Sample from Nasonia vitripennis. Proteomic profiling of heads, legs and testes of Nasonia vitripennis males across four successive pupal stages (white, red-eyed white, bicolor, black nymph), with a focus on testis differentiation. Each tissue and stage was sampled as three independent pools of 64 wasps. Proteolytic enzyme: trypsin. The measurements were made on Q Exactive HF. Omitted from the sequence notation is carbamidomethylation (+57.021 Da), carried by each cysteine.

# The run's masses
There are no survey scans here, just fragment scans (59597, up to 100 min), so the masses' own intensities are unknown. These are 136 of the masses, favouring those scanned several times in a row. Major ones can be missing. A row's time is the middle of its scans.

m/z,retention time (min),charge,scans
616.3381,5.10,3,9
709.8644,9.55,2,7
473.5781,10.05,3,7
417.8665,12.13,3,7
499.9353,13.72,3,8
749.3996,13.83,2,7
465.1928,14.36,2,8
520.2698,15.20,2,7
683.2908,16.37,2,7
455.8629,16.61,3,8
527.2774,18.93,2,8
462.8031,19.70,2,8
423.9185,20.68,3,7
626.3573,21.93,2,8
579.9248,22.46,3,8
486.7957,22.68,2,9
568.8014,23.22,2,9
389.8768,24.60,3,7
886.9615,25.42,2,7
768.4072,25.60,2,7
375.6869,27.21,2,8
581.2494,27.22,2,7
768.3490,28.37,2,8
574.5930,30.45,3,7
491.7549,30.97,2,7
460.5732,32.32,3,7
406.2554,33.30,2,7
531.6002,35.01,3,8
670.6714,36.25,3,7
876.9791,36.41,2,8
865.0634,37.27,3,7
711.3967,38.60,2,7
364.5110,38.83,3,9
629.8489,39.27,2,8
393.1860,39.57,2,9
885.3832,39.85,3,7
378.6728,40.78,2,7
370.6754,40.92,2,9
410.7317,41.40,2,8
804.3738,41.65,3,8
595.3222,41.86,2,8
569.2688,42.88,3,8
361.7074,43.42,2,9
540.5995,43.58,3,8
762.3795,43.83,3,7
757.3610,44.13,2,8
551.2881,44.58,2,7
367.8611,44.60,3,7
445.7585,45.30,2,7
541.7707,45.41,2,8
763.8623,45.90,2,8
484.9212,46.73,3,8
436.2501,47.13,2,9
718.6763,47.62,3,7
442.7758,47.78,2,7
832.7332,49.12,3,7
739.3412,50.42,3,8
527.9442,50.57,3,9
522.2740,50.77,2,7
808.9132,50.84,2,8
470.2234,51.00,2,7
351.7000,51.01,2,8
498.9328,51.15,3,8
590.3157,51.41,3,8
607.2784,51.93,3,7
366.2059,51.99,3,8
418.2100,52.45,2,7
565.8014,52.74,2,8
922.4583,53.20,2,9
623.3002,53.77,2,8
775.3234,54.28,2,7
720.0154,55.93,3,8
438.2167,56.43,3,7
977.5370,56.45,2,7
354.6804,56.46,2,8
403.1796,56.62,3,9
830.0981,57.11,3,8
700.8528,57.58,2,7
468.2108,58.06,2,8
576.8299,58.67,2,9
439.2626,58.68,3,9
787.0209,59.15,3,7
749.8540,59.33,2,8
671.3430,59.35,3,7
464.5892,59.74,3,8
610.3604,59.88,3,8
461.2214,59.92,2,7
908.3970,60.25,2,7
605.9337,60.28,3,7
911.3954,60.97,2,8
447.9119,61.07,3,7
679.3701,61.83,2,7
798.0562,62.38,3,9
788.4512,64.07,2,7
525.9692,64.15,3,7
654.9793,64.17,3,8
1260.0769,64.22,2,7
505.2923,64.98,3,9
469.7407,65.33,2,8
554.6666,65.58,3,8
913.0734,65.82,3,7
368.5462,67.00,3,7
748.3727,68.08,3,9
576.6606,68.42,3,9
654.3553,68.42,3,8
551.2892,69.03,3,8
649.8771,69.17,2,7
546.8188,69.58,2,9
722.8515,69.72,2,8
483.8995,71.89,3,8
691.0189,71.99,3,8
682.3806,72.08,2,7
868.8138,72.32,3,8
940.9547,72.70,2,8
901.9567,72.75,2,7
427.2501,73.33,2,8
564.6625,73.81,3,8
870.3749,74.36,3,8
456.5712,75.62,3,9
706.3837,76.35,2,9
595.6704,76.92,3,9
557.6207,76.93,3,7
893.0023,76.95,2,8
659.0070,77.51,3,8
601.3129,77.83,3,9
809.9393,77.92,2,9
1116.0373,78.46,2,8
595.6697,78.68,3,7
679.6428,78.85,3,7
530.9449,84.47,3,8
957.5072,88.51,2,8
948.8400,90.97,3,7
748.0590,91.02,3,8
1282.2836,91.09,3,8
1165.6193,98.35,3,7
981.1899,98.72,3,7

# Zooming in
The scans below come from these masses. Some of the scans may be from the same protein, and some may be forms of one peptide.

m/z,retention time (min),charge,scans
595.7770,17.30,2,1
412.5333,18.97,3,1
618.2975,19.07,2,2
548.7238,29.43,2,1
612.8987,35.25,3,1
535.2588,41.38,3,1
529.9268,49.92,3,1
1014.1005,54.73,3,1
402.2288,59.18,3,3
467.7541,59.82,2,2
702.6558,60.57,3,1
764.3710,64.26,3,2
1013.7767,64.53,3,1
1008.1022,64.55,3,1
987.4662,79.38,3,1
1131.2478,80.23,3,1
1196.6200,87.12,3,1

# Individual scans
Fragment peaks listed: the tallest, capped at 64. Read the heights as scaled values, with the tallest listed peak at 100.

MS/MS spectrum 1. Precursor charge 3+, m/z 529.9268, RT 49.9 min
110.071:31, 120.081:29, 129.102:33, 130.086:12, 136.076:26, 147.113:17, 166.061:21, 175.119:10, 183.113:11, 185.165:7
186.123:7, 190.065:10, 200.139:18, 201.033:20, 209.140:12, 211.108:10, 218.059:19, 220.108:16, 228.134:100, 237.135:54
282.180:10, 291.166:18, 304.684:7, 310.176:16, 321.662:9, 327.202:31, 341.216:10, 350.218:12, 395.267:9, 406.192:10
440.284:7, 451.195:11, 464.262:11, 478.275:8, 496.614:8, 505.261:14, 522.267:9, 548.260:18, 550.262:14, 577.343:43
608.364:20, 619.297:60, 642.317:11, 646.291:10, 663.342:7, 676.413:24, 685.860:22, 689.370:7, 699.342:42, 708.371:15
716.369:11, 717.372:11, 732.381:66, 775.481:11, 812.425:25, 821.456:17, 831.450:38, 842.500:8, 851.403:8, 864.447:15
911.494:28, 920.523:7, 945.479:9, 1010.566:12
Fragment annotation: immonium H (110.071); y1-H2O (129.102); y1-NH3 (130.086); immonium Y (136.076); y1 (147.113); a2 (190.065); b2 (218.059); y2 (310.176); y12++ (685.860); y6 (708.371); y7 (821.456); y8 (920.523)
Call: GCPTDHVIMGPLYK (prob. 0.99)
Protein: Uncharacterized protein (A0A7M7QY84)

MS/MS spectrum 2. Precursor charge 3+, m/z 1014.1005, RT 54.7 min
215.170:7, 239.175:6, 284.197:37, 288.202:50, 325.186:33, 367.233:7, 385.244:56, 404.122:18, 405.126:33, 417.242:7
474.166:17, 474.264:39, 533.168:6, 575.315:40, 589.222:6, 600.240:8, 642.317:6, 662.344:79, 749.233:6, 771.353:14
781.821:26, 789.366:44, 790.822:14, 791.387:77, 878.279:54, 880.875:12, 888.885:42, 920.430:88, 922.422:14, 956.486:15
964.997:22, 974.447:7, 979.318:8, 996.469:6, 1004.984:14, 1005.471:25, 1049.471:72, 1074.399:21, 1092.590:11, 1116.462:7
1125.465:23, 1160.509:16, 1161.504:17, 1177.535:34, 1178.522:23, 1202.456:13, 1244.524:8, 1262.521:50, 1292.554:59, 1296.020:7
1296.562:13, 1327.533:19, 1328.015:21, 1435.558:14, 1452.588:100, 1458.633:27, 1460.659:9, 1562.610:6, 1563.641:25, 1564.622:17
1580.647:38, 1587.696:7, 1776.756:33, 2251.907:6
Fragment annotation: b3 (284.197); y2 (288.202); int(PVQ) (325.186); b4-H2O (367.233); b4 (385.244); int(QCD) (404.122); int(PCM(ox)) (405.126); y3 (417.242); int(PSCE) (474.166); y4 (474.264); int(CDQE) (533.168); y5 (575.315); int(PVQCD) (600.240); y6 (662.344); b7-H2O (771.353); y13-H2O++ (781.821); b7 (789.366); y13++ (790.822); y7 (791.387); y15++ (888.885); y8 (920.430); y9 (1049.471); y19-H2O++ (1116.462); y19++ (1125.465); y10-NH3 (1160.509); y10-NH3 isotope (1161.504); y10 (1177.535); b11 (1262.521); y11 (1292.554); y22++ (1327.533); y12-NH3 (1435.558); y12 (1452.588); b13 (1458.633); y13 (1580.647); y15 (1776.756)
Call: ALVTPCM(ox)PSCEPVQCDQEEESTGELR picked at isotope +2 (prob. 0.98)
Protein: Uncharacterized protein (A0A7M7QY84)

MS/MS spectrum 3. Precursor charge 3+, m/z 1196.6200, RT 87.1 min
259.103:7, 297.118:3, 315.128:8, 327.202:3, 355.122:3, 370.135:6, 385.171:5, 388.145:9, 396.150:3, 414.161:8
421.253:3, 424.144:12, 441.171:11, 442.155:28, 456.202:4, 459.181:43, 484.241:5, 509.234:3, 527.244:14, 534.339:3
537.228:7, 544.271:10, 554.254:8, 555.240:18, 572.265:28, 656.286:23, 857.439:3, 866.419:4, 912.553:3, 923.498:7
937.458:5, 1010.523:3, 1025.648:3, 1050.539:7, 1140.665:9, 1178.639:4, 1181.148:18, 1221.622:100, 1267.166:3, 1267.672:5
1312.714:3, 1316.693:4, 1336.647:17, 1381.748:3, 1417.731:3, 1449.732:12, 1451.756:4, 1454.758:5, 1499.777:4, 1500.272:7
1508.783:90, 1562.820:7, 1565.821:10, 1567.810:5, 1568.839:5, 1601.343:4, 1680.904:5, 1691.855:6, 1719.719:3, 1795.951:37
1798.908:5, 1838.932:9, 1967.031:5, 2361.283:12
Fragment annotation: b3 (259.103); int(NEA-H2O) (297.118); int(NEA) (315.128); b4-H2O (370.135); int(PSAE) (385.171); b4 (388.145); int(DPNS) (414.161); y3 (421.253); b5-H2O (441.171); b5-NH3 (442.155); b5 (459.181); int(PSAEV) (484.241); y4 (534.339); a6 (544.271); b6-H2O (554.254); b6-NH3 (555.240); b6 (572.265); y7 (923.498); y8 (1010.523); y20++ (1181.148); y10 (1221.622); y22++ (1267.166); y22++ isotope (1267.672); y23++ (1316.693); y11 (1336.647); y12 (1449.732); y26-NH3++ (1451.756); y27-H2O++ (1499.777); y27-NH3++ (1500.272); y27++ (1508.783); y13 (1562.820); y14 (1691.855); y15 (1838.932); y16 (1967.031); y20 (2361.283)
Call: SGNEAIPSAEVGDPLALKFEILDPNSPYEIFVR (prob. 0.99)
Protein: Uncharacterized protein (A0A7M7QY84)

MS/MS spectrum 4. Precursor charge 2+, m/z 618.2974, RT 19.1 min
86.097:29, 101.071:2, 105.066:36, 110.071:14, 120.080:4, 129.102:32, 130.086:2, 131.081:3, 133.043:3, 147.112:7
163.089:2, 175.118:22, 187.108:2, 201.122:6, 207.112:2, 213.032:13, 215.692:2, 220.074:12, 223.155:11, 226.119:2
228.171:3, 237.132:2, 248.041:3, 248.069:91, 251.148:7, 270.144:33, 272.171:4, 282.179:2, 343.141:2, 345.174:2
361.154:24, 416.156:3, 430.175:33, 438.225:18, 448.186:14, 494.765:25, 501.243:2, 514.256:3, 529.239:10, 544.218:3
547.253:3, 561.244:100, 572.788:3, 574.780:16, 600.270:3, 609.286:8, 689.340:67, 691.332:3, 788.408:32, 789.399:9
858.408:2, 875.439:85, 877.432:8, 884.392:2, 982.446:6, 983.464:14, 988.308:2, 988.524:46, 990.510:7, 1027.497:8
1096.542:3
Fragment annotation: immonium L/I (86.097); immonium C(cam) (133.043); y1 (175.118); int(SV) (187.108); int(LS) (201.122); a2 (220.074); int(VK) (228.171); b2 (248.069); b3-H2O (343.141); y5++ (345.174); b3 (361.154); b4-H2O (430.175); y7++ (438.225); b4 (448.186); y8++ (494.765); b5-H2O (529.239); y4-NH3 (544.218); b5 (547.253); y4 (561.244); y9++ (574.780); parent-H2O++ (609.286); y5 (689.340); y6 (788.408); y7-NH3 (858.408); y7 (875.439); y8 (988.524)
Call: SCLSVKPCER (prob. 0.99)
Protein: Uncharacterized protein (A0A7M7QY84)

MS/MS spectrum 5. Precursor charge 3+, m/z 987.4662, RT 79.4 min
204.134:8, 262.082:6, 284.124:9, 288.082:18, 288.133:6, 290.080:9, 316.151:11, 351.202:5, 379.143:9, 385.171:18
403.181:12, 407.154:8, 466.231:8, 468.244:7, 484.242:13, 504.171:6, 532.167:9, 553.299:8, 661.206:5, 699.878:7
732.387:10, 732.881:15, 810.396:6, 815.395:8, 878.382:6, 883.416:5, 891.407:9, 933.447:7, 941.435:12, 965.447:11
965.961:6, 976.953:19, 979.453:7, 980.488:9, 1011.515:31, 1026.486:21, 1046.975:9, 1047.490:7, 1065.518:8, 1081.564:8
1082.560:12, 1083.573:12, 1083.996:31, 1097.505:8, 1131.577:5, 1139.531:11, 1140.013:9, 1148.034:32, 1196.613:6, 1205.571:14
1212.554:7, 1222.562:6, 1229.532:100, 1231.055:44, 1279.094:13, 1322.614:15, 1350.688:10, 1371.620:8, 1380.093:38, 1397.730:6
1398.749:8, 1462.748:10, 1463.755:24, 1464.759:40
Fragment annotation: b3 (316.151); b4-H2O (385.171); b4 (403.181); int(YQD) (407.154); b5-H2O (484.242); y15++ (941.435); y16++ (976.953); y17++ (1026.486); y18++ (1083.996); y19++ (1148.034); y21++ (1279.094); y22++ (1322.614); y23-NH3++ (1371.620)
Call: TVDSVYQDVATAEECRELCLNSPFR picked at isotope +1 (prob. 0.90)
Protein: Uncharacterized protein (A0A7M7QY84)

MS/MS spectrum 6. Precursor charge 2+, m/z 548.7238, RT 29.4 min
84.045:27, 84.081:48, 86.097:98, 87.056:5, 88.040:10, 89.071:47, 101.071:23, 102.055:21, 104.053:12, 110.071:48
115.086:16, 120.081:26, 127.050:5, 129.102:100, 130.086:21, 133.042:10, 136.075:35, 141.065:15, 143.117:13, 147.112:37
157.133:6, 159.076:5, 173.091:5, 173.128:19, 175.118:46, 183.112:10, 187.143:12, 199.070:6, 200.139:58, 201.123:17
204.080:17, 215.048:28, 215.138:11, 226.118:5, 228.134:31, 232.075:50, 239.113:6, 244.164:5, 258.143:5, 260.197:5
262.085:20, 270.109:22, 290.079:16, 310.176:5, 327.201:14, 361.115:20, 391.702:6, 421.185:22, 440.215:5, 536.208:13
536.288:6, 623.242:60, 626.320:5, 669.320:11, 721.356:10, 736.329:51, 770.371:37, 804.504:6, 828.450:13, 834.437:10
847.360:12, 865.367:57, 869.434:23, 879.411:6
Fragment annotation: immonium E-H2O (84.045); immonium L/I (86.097); immonium D (88.040); immonium E (102.055); immonium M (104.053); immonium C(cam) (133.042); y1 (175.118); a2 (204.080); b2 (232.075); b3 (361.115); y3 (421.185); y4 (536.208); y5 (623.242); y6 (736.329); y7-H2O (847.360); y7 (865.367)
Call: ACELSDMDR (prob. 0.99)
Protein: Uncharacterized protein (A0A7M7QY84)

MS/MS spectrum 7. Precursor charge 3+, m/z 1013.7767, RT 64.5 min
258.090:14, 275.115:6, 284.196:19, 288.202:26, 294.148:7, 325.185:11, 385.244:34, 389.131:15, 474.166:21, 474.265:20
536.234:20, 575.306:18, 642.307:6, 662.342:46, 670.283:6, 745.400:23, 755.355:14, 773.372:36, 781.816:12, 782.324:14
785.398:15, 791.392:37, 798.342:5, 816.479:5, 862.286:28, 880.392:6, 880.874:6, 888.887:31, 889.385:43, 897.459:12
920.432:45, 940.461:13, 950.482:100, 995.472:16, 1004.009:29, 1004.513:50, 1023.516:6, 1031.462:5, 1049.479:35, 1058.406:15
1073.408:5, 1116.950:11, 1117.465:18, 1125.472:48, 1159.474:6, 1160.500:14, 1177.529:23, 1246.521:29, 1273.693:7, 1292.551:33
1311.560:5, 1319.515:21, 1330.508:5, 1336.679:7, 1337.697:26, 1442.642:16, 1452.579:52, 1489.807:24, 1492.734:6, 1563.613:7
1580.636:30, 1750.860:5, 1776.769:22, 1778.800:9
Fragment annotation: int(PC) (258.090); b3 (284.196); y2 (288.202); int(PVQ) (325.185); b4 (385.244); int(PSCE) (474.166); y4 (474.265); y5 (575.306); y6 (662.342); int(PSCEPV) (670.283); y7-H2O (773.372); y13-H2O++ (781.816); y13-NH3++ (782.324); y7 (791.392); y15-NH3++ (880.392); y15++ (888.887); y15++ isotope (889.385); y8 (920.432); y9-H2O (1031.462); y9 (1049.479); y19-NH3++ (1116.950); y19++ (1125.472); y10-NH3 (1160.500); y10 (1177.529); y11 (1292.551); y12 (1452.579); y13-NH3 (1563.613); y13 (1580.636); y15 (1776.769)
Call: ALVTPCM(ox)PSCEPVQCDQEEESTGELR picked at isotope +1 (prob. 0.85)
Protein: Uncharacterized protein (A0A7M7QY84)

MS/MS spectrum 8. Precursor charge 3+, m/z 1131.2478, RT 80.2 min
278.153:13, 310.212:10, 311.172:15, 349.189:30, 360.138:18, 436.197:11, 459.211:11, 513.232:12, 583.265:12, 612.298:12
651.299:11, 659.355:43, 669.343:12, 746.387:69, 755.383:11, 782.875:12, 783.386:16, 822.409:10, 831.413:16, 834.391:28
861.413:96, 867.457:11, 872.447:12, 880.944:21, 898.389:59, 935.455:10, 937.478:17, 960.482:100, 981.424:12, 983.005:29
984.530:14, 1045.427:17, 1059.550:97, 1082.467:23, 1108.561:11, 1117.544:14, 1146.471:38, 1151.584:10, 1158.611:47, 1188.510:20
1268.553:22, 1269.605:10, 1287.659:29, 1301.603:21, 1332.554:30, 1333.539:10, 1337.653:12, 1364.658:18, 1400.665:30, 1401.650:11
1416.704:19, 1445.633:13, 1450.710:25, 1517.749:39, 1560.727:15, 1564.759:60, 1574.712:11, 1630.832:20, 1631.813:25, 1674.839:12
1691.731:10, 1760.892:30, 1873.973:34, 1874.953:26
Fragment annotation: y2 (278.153); int(PVI) (310.212); int(NPV) (311.172); y3 (349.189); int(TEE) (360.138); int(TEEV) (459.211); b5-H2O (513.232); b6-H2O (612.298); y6 (659.355); int(PVITEE) (669.343); y7 (746.387); b15++ (782.875); b16-H2O++ (822.409); b16++ (831.413); y8 (861.413); b17++ (880.944); b18++ (937.478); y9 (960.482); y10 (1059.550); y11 (1158.611); y12 (1287.659); y13 (1416.704); b14 (1450.710); y14 (1517.749); b15 (1564.759); y15 (1630.832); b17 (1760.892); b18 (1873.973)
Call: TVSNEVDLGVHGEINPVITEEVVVDSPNVAMK picked at isotope +1 (prob. 0.99)
Protein: Uncharacterized protein (A0A7M7QY84)

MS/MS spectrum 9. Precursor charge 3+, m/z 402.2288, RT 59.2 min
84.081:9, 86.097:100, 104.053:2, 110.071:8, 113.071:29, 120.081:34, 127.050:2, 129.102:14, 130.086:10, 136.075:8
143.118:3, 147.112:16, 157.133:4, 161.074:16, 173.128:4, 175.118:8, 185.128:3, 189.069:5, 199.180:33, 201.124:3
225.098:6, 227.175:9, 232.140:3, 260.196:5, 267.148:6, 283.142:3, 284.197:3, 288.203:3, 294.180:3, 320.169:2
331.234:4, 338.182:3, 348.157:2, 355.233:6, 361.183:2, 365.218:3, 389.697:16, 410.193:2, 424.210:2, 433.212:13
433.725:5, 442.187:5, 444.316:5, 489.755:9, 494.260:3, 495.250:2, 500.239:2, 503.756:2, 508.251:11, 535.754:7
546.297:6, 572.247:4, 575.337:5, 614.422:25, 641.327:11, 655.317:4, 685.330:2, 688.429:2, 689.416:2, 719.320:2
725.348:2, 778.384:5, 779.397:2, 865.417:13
Fragment annotation: immonium K-NH3 (84.081); immonium L/I (86.097); immonium H (110.071); immonium F (120.081); y1-H2O (129.102); y1-NH3 (130.086); y1 (147.112); int(LS-CO) (173.128); a2 (199.180); int(LS) (201.124); int(SH) (225.098); b2 (227.175); y2 (294.180); int(LSH-H2O) (320.169); int(LSH) (338.182); int(FEA) (348.157); y3 (365.218); y6++ (389.697); y7-H2O++ (424.210); y7++ (433.212); y8++ (489.755); y4 (494.260); y9++ (546.297); y5 (641.327); y6 (778.384); y7 (865.417)
Call: ILLSHFEAFK (prob. 0.99)
Protein: Uncharacterized protein (A0A7M7QY84)

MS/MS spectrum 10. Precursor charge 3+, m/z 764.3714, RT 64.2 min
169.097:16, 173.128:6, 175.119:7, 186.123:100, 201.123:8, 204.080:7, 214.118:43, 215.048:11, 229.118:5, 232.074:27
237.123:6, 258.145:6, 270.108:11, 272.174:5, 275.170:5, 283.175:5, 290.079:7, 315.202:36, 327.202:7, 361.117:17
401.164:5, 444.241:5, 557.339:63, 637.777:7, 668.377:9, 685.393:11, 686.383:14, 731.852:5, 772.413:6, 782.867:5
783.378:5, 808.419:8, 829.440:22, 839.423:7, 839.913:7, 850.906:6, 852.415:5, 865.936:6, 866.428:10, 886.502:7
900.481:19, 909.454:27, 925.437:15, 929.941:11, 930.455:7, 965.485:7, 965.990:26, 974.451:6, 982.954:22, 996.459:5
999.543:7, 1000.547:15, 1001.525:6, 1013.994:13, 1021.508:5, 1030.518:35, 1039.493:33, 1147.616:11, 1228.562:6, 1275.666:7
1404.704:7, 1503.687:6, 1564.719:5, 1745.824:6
Fragment annotation: int(PA) (169.097); y2-NH3 (201.123); a2 (204.080); b2 (232.074); int(CE) (290.079); y3 (315.202); b3 (361.117); y4 (444.241); b11-H2O++ (637.777); y7 (685.393); y8 (772.413); y16++ (808.419); y9 (829.440); y17++ (865.936); y10 (900.481); y18++ (909.454); y19++ (965.990); y11 (999.543); y20-H2O++ (1021.508); y20++ (1030.518)
Call: ACELSDMDRLTVAGSGALEPAK (prob. 0.99)
Protein: Uncharacterized protein (A0A7M7QY84)
Looks chimeric with: NVIDGDLCEQFNSIEPGKQK/3 at m/z 764.37, with b2 (214.118); y2 (275.170); b3 (327.202); y5 (557.339); y6 (686.383); y8 (886.502); y11 (1275.666); y12 (1404.704)

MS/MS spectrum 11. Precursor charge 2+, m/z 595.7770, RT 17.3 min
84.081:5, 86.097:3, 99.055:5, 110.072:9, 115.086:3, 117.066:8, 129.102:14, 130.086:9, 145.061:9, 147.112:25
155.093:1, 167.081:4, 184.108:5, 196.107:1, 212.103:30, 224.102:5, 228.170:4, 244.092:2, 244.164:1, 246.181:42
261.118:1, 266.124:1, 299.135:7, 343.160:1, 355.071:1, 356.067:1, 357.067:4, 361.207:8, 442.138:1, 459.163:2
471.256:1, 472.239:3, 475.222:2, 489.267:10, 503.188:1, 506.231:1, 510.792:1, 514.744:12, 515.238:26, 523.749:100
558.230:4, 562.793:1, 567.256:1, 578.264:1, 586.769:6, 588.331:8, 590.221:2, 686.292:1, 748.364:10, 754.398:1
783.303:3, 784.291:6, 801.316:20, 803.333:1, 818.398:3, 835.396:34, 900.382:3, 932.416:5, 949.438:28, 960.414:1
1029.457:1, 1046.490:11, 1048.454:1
Fragment annotation: immonium K-NH3 (84.081); a2 (117.066); y1-H2O (129.102); y1-NH3 (130.086); b2 (145.061); y1 (147.112); int(PN-CO) (184.108); int(PN) (212.103); b3-H2O (224.102); y2-H2O (228.170); int(QD) (244.092); y2 (246.181); int(SPN) (299.135); int(VQD) (343.160); y3 (361.207); int(PNSC) (459.163); y4-H2O (471.256); y4-NH3 (472.239); y8++ (475.222); y4 (489.267); int(CVQD) (503.188); y9-H2O++ (514.744); y9-NH3++ (515.238); y9++ (523.749); int(PNSCV) (558.230); parent-H2O++ (586.769); y5 (588.331); int(PNSCVQ) (686.292); y6 (748.364); y7 (835.396); y8-NH3 (932.416); y8 (949.438); y9-NH3 (1029.457); y9 (1046.490)
Call: GSPNSCVQDVK (prob. 0.99)
Protein: Uncharacterized protein (A0A7M7QY84)

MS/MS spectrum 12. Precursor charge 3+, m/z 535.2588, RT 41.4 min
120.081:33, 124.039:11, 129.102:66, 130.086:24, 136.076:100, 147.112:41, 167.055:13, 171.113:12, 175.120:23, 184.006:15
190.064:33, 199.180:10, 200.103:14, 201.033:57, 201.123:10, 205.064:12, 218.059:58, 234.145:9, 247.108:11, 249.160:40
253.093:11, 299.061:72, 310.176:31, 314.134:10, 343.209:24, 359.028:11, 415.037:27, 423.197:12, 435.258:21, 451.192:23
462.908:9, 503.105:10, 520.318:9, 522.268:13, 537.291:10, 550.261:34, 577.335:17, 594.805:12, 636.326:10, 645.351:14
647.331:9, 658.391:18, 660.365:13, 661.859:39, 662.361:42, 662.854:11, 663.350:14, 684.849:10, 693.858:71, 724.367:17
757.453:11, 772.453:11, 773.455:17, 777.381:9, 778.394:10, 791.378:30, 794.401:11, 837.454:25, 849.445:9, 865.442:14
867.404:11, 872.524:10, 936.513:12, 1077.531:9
Against scan 1, this peptide measures about 16.00 Da heavier. Recurring here: scan 1's b2, y1 and y2. Moved by the same mass, divided by the ion's charge: scan 1's y6 to 724.367, y7 to 837.454, y8 to 936.513, y12++ to 693.858.
Fragment annotation: y1-H2O (129.102); y1-NH3 (130.086); immonium Y (136.076); y1 (147.112); a2 (190.064); b2 (218.059); y2 (310.176); int(PTD) (314.134); int(PTDH) (451.192); y12+++ (462.908); y4 (520.318); y9++ (537.291); int(PTDHV) (550.261); y5 (577.335); y10++ (594.805); y11-H2O++ (636.326); y12-CH4SO++ (661.859); y12-CH4SO++ isotope (662.361); y12-H2O++ (684.849); y12++ (693.858); y6 (724.367); y7-CH4SO (773.455); y7 (837.454); y8-CH4SO (872.524); y8 (936.513)
Call: GCPTDHVIM(ox)GPLYK (prob. 0.99)
Protein: Uncharacterized protein (A0A7M7QY84)

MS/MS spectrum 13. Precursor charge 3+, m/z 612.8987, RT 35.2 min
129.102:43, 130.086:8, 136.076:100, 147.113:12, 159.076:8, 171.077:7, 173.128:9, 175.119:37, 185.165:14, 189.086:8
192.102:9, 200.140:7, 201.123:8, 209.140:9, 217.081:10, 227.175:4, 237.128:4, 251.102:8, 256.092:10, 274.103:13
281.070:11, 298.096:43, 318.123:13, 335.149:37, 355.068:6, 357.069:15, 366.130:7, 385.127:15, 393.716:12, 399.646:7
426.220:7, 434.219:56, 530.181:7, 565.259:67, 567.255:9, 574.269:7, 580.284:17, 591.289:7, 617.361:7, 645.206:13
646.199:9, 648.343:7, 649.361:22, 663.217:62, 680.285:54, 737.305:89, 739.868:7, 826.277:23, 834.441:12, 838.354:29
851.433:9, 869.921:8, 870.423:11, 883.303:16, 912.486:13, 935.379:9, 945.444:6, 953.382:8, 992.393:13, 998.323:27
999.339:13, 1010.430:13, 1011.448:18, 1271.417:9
Fragment annotation: immonium Y (136.076); int(TG) (159.076); y1 (175.119); int(DT-CO) (189.086); int(DT) (217.081); int(SY) (251.102); int(GDT-H2O) (256.092); int(GDT) (274.103); b2 (298.096); y2-NH3 (318.123); y2 (335.149); int(SYD) (366.130); b3 (385.127); y3 (434.219); b4-H2O (530.181); y4 (565.259); b5-H2O (645.206); b5 (663.217); y5 (680.285); y6 (737.305); b6 (826.277); y7 (838.354); b7 (883.303); y8-H2O (935.379); y8 (953.382); y9-H2O (992.393); b8 (998.323); b11 (1271.417)
Call: CHSYDYGDTGDMVCR picked at isotope +1 (prob. 0.99)
Protein: Uncharacterized protein (A0A7M7QY84)

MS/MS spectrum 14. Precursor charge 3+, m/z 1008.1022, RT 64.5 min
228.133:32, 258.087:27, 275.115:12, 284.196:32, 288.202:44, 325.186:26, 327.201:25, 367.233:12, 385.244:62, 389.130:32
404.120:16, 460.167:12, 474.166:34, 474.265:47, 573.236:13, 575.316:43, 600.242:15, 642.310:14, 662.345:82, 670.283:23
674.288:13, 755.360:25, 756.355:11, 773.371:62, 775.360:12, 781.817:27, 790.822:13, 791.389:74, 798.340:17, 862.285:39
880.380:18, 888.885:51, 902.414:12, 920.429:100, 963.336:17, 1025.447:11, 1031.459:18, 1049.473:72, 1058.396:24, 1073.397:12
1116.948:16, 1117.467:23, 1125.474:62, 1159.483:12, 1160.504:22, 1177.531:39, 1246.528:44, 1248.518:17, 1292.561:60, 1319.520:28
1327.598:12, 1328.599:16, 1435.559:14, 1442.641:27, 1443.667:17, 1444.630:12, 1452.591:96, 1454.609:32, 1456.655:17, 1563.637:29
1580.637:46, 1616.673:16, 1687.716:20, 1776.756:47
Fragment annotation: int(VQ) (228.133); b3 (284.196); y2 (288.202); int(PVQ) (325.186); b4-H2O (367.233); b4 (385.244); int(PCM) (389.130); int(QCD) (404.120); int(PSCE) (474.166); y4 (474.265); y5 (575.316); int(PVQCD) (600.242); y6 (662.345); int(PSCEPV) (670.283); b7-H2O (755.360); b7 (773.371); y13-H2O++ (781.817); y13++ (790.822); y7 (791.389); y15-NH3++ (880.380); y15++ (888.885); y8-H2O (902.414); y8 (920.429); y9-H2O (1031.459); y9 (1049.473); y19-NH3++ (1116.948); b10 (1117.467); y19++ (1125.474); y10-NH3 (1160.504); y10 (1177.531); b11 (1246.528); y11 (1292.561); y22++ (1319.520); y12-NH3 (1435.559); b13 (1442.641); y12 (1452.591); y13-NH3 (1563.637); y13 (1580.637); y15 (1776.756)
Call: ALVTPCMPSCEPVQCDQEEESTGELR (prob. 0.99)
Protein: Uncharacterized protein (A0A7M7QY84)

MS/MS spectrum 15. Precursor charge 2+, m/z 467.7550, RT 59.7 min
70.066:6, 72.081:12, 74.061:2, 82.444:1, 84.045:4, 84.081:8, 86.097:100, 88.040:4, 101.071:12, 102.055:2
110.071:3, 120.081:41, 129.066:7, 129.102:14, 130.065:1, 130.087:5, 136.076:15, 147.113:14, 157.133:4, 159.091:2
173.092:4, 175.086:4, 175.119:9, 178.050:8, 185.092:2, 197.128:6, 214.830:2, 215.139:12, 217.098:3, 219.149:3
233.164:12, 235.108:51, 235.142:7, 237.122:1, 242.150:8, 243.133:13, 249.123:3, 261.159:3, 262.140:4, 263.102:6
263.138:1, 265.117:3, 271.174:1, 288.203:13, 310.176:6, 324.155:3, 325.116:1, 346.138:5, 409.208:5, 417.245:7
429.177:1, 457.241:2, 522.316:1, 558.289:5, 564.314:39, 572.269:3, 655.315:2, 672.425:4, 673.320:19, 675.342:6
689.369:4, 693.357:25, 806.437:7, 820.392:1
Fragment annotation: immonium E-H2O (84.045); immonium L/I (86.097); a2 (101.071); immonium E (102.055); immonium F (120.081); b2 (129.066); y1 (175.119); int(LE-CO) (215.139); b3 (242.150); int(LE) (243.133); y2-NH3 (271.174); y2 (288.203); y3 (417.245); y4 (564.314); y5-H2O (675.342); y5 (693.357); y6 (806.437)
Call: GALEFELR (prob. 0.99)
Protein: Uncharacterized protein (A0A7M7QY84)

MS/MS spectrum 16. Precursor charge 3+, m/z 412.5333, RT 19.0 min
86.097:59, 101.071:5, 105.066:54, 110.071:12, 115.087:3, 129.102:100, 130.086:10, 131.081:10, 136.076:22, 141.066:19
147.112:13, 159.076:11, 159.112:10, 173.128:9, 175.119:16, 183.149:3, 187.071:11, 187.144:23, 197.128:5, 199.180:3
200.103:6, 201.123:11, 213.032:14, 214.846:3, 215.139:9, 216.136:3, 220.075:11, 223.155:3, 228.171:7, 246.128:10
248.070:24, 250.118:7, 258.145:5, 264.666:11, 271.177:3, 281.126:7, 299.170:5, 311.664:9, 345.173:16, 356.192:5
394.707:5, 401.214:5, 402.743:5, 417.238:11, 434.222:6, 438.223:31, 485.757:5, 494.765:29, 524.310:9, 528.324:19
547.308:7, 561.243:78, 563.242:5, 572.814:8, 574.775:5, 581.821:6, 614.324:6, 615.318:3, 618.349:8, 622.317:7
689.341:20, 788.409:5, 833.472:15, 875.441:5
The same neutral mass as scan 4, at another charge and at about the same time. Recurring here: scan 4's y4, y5, y5++, y6, y7, y7++, y8++ and y9++.
Fragment annotation: immonium L/I (86.097); y1 (175.119); a2 (220.075); b2 (248.070); y4++ (281.126); y5++ (345.173); y6++ (394.707); y7++ (438.223); y8-H2O++ (485.757); y8++ (494.765); y4 (561.243); y9++ (574.775); y5 (689.341); y6 (788.409); y7 (875.441)
Call: SCLSVKPCER (prob. 0.99)
Protein: Uncharacterized protein (A0A7M7QY84)

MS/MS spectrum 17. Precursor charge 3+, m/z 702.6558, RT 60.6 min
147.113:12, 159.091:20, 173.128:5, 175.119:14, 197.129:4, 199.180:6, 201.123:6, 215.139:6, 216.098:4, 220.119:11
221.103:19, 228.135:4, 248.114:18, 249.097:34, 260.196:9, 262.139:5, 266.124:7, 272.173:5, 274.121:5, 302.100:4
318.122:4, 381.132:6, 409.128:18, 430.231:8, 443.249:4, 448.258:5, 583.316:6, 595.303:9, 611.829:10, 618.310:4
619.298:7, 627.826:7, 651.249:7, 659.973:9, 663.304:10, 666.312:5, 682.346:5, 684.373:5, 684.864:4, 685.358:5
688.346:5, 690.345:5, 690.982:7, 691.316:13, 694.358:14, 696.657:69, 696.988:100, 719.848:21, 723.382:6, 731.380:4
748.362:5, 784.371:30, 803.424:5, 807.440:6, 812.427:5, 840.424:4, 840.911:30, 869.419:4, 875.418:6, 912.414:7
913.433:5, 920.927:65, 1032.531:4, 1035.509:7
Fragment annotation: y1 (175.119); b2-H2O (248.114); b2-NH3 (249.097); b2 (266.124); int(CL) (274.121); y2-NH3 (318.122); b3-NH3 (409.128); y4 (595.303); b5-NH3 (651.249); y15+++ (659.973); y10++ (663.304); parent-H2O+++ (696.657); parent-NH3+++ (696.988); y11++ (719.848); y12++ (784.371); y13++ (840.911); y14-NH3++ (912.414); y14++ (920.927)
Call: QHCLELCLGERDFLCR (prob. 0.90)
Protein: Uncharacterized protein (A0A7M7QY84)

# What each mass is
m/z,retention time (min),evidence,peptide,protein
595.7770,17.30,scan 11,GSPNSCVQDVK,Uncharacterized protein (A0A7M7QY84)
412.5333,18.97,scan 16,SCLSVKPCER,Uncharacterized protein (A0A7M7QY84)
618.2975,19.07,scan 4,SCLSVKPCER,Uncharacterized protein (A0A7M7QY84)
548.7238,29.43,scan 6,ACELSDMDR,Uncharacterized protein (A0A7M7QY84)
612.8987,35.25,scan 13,CHSYDYGDTGDMVCR picked at isotope +1,Uncharacterized protein (A0A7M7QY84)
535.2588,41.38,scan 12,GCPTDHVIM(ox)GPLYK,Uncharacterized protein (A0A7M7QY84)
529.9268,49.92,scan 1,GCPTDHVIMGPLYK,Uncharacterized protein (A0A7M7QY84)
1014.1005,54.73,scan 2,ALVTPCM(ox)PSCEPVQCDQEEESTGELR picked at isotope +2,Uncharacterized protein (A0A7M7QY84)
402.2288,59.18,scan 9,ILLSHFEAFK,Uncharacterized protein (A0A7M7QY84)
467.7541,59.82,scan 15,GALEFELR,Uncharacterized protein (A0A7M7QY84)
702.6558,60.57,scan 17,QHCLELCLGERDFLCR,Uncharacterized protein (A0A7M7QY84)
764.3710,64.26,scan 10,ACELSDMDRLTVAGSGALEPAK,Uncharacterized protein (A0A7M7QY84)
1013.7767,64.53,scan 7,ALVTPCM(ox)PSCEPVQCDQEEESTGELR picked at isotope +1,Uncharacterized protein (A0A7M7QY84)
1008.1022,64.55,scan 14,ALVTPCMPSCEPVQCDQEEESTGELR,Uncharacterized protein (A0A7M7QY84)
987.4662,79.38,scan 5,TVDSVYQDVATAEECRELCLNSPFR picked at isotope +1,Uncharacterized protein (A0A7M7QY84)
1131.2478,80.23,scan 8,TVSNEVDLGVHGEINPVITEEVVVDSPNVAMK picked at isotope +1,Uncharacterized protein (A0A7M7QY84)
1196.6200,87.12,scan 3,SGNEAIPSAEVGDPLALKFEILDPNSPYEIFVR,Uncharacterized protein (A0A7M7QY84)

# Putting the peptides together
- Scans 1, 2, 3, 4, 5, 6, 7, 8, 9, 10, 11, 12, 13, 14, 15, 16 and 17: 13 peptides of Uncharacterized protein (A0A7M7QY84). These scans cover residues 162-171, 197-212, 222-243, 272-311, 371-389, 439-470, 475-507, 527-540, 547-556 and 567-592 of its 734 residues.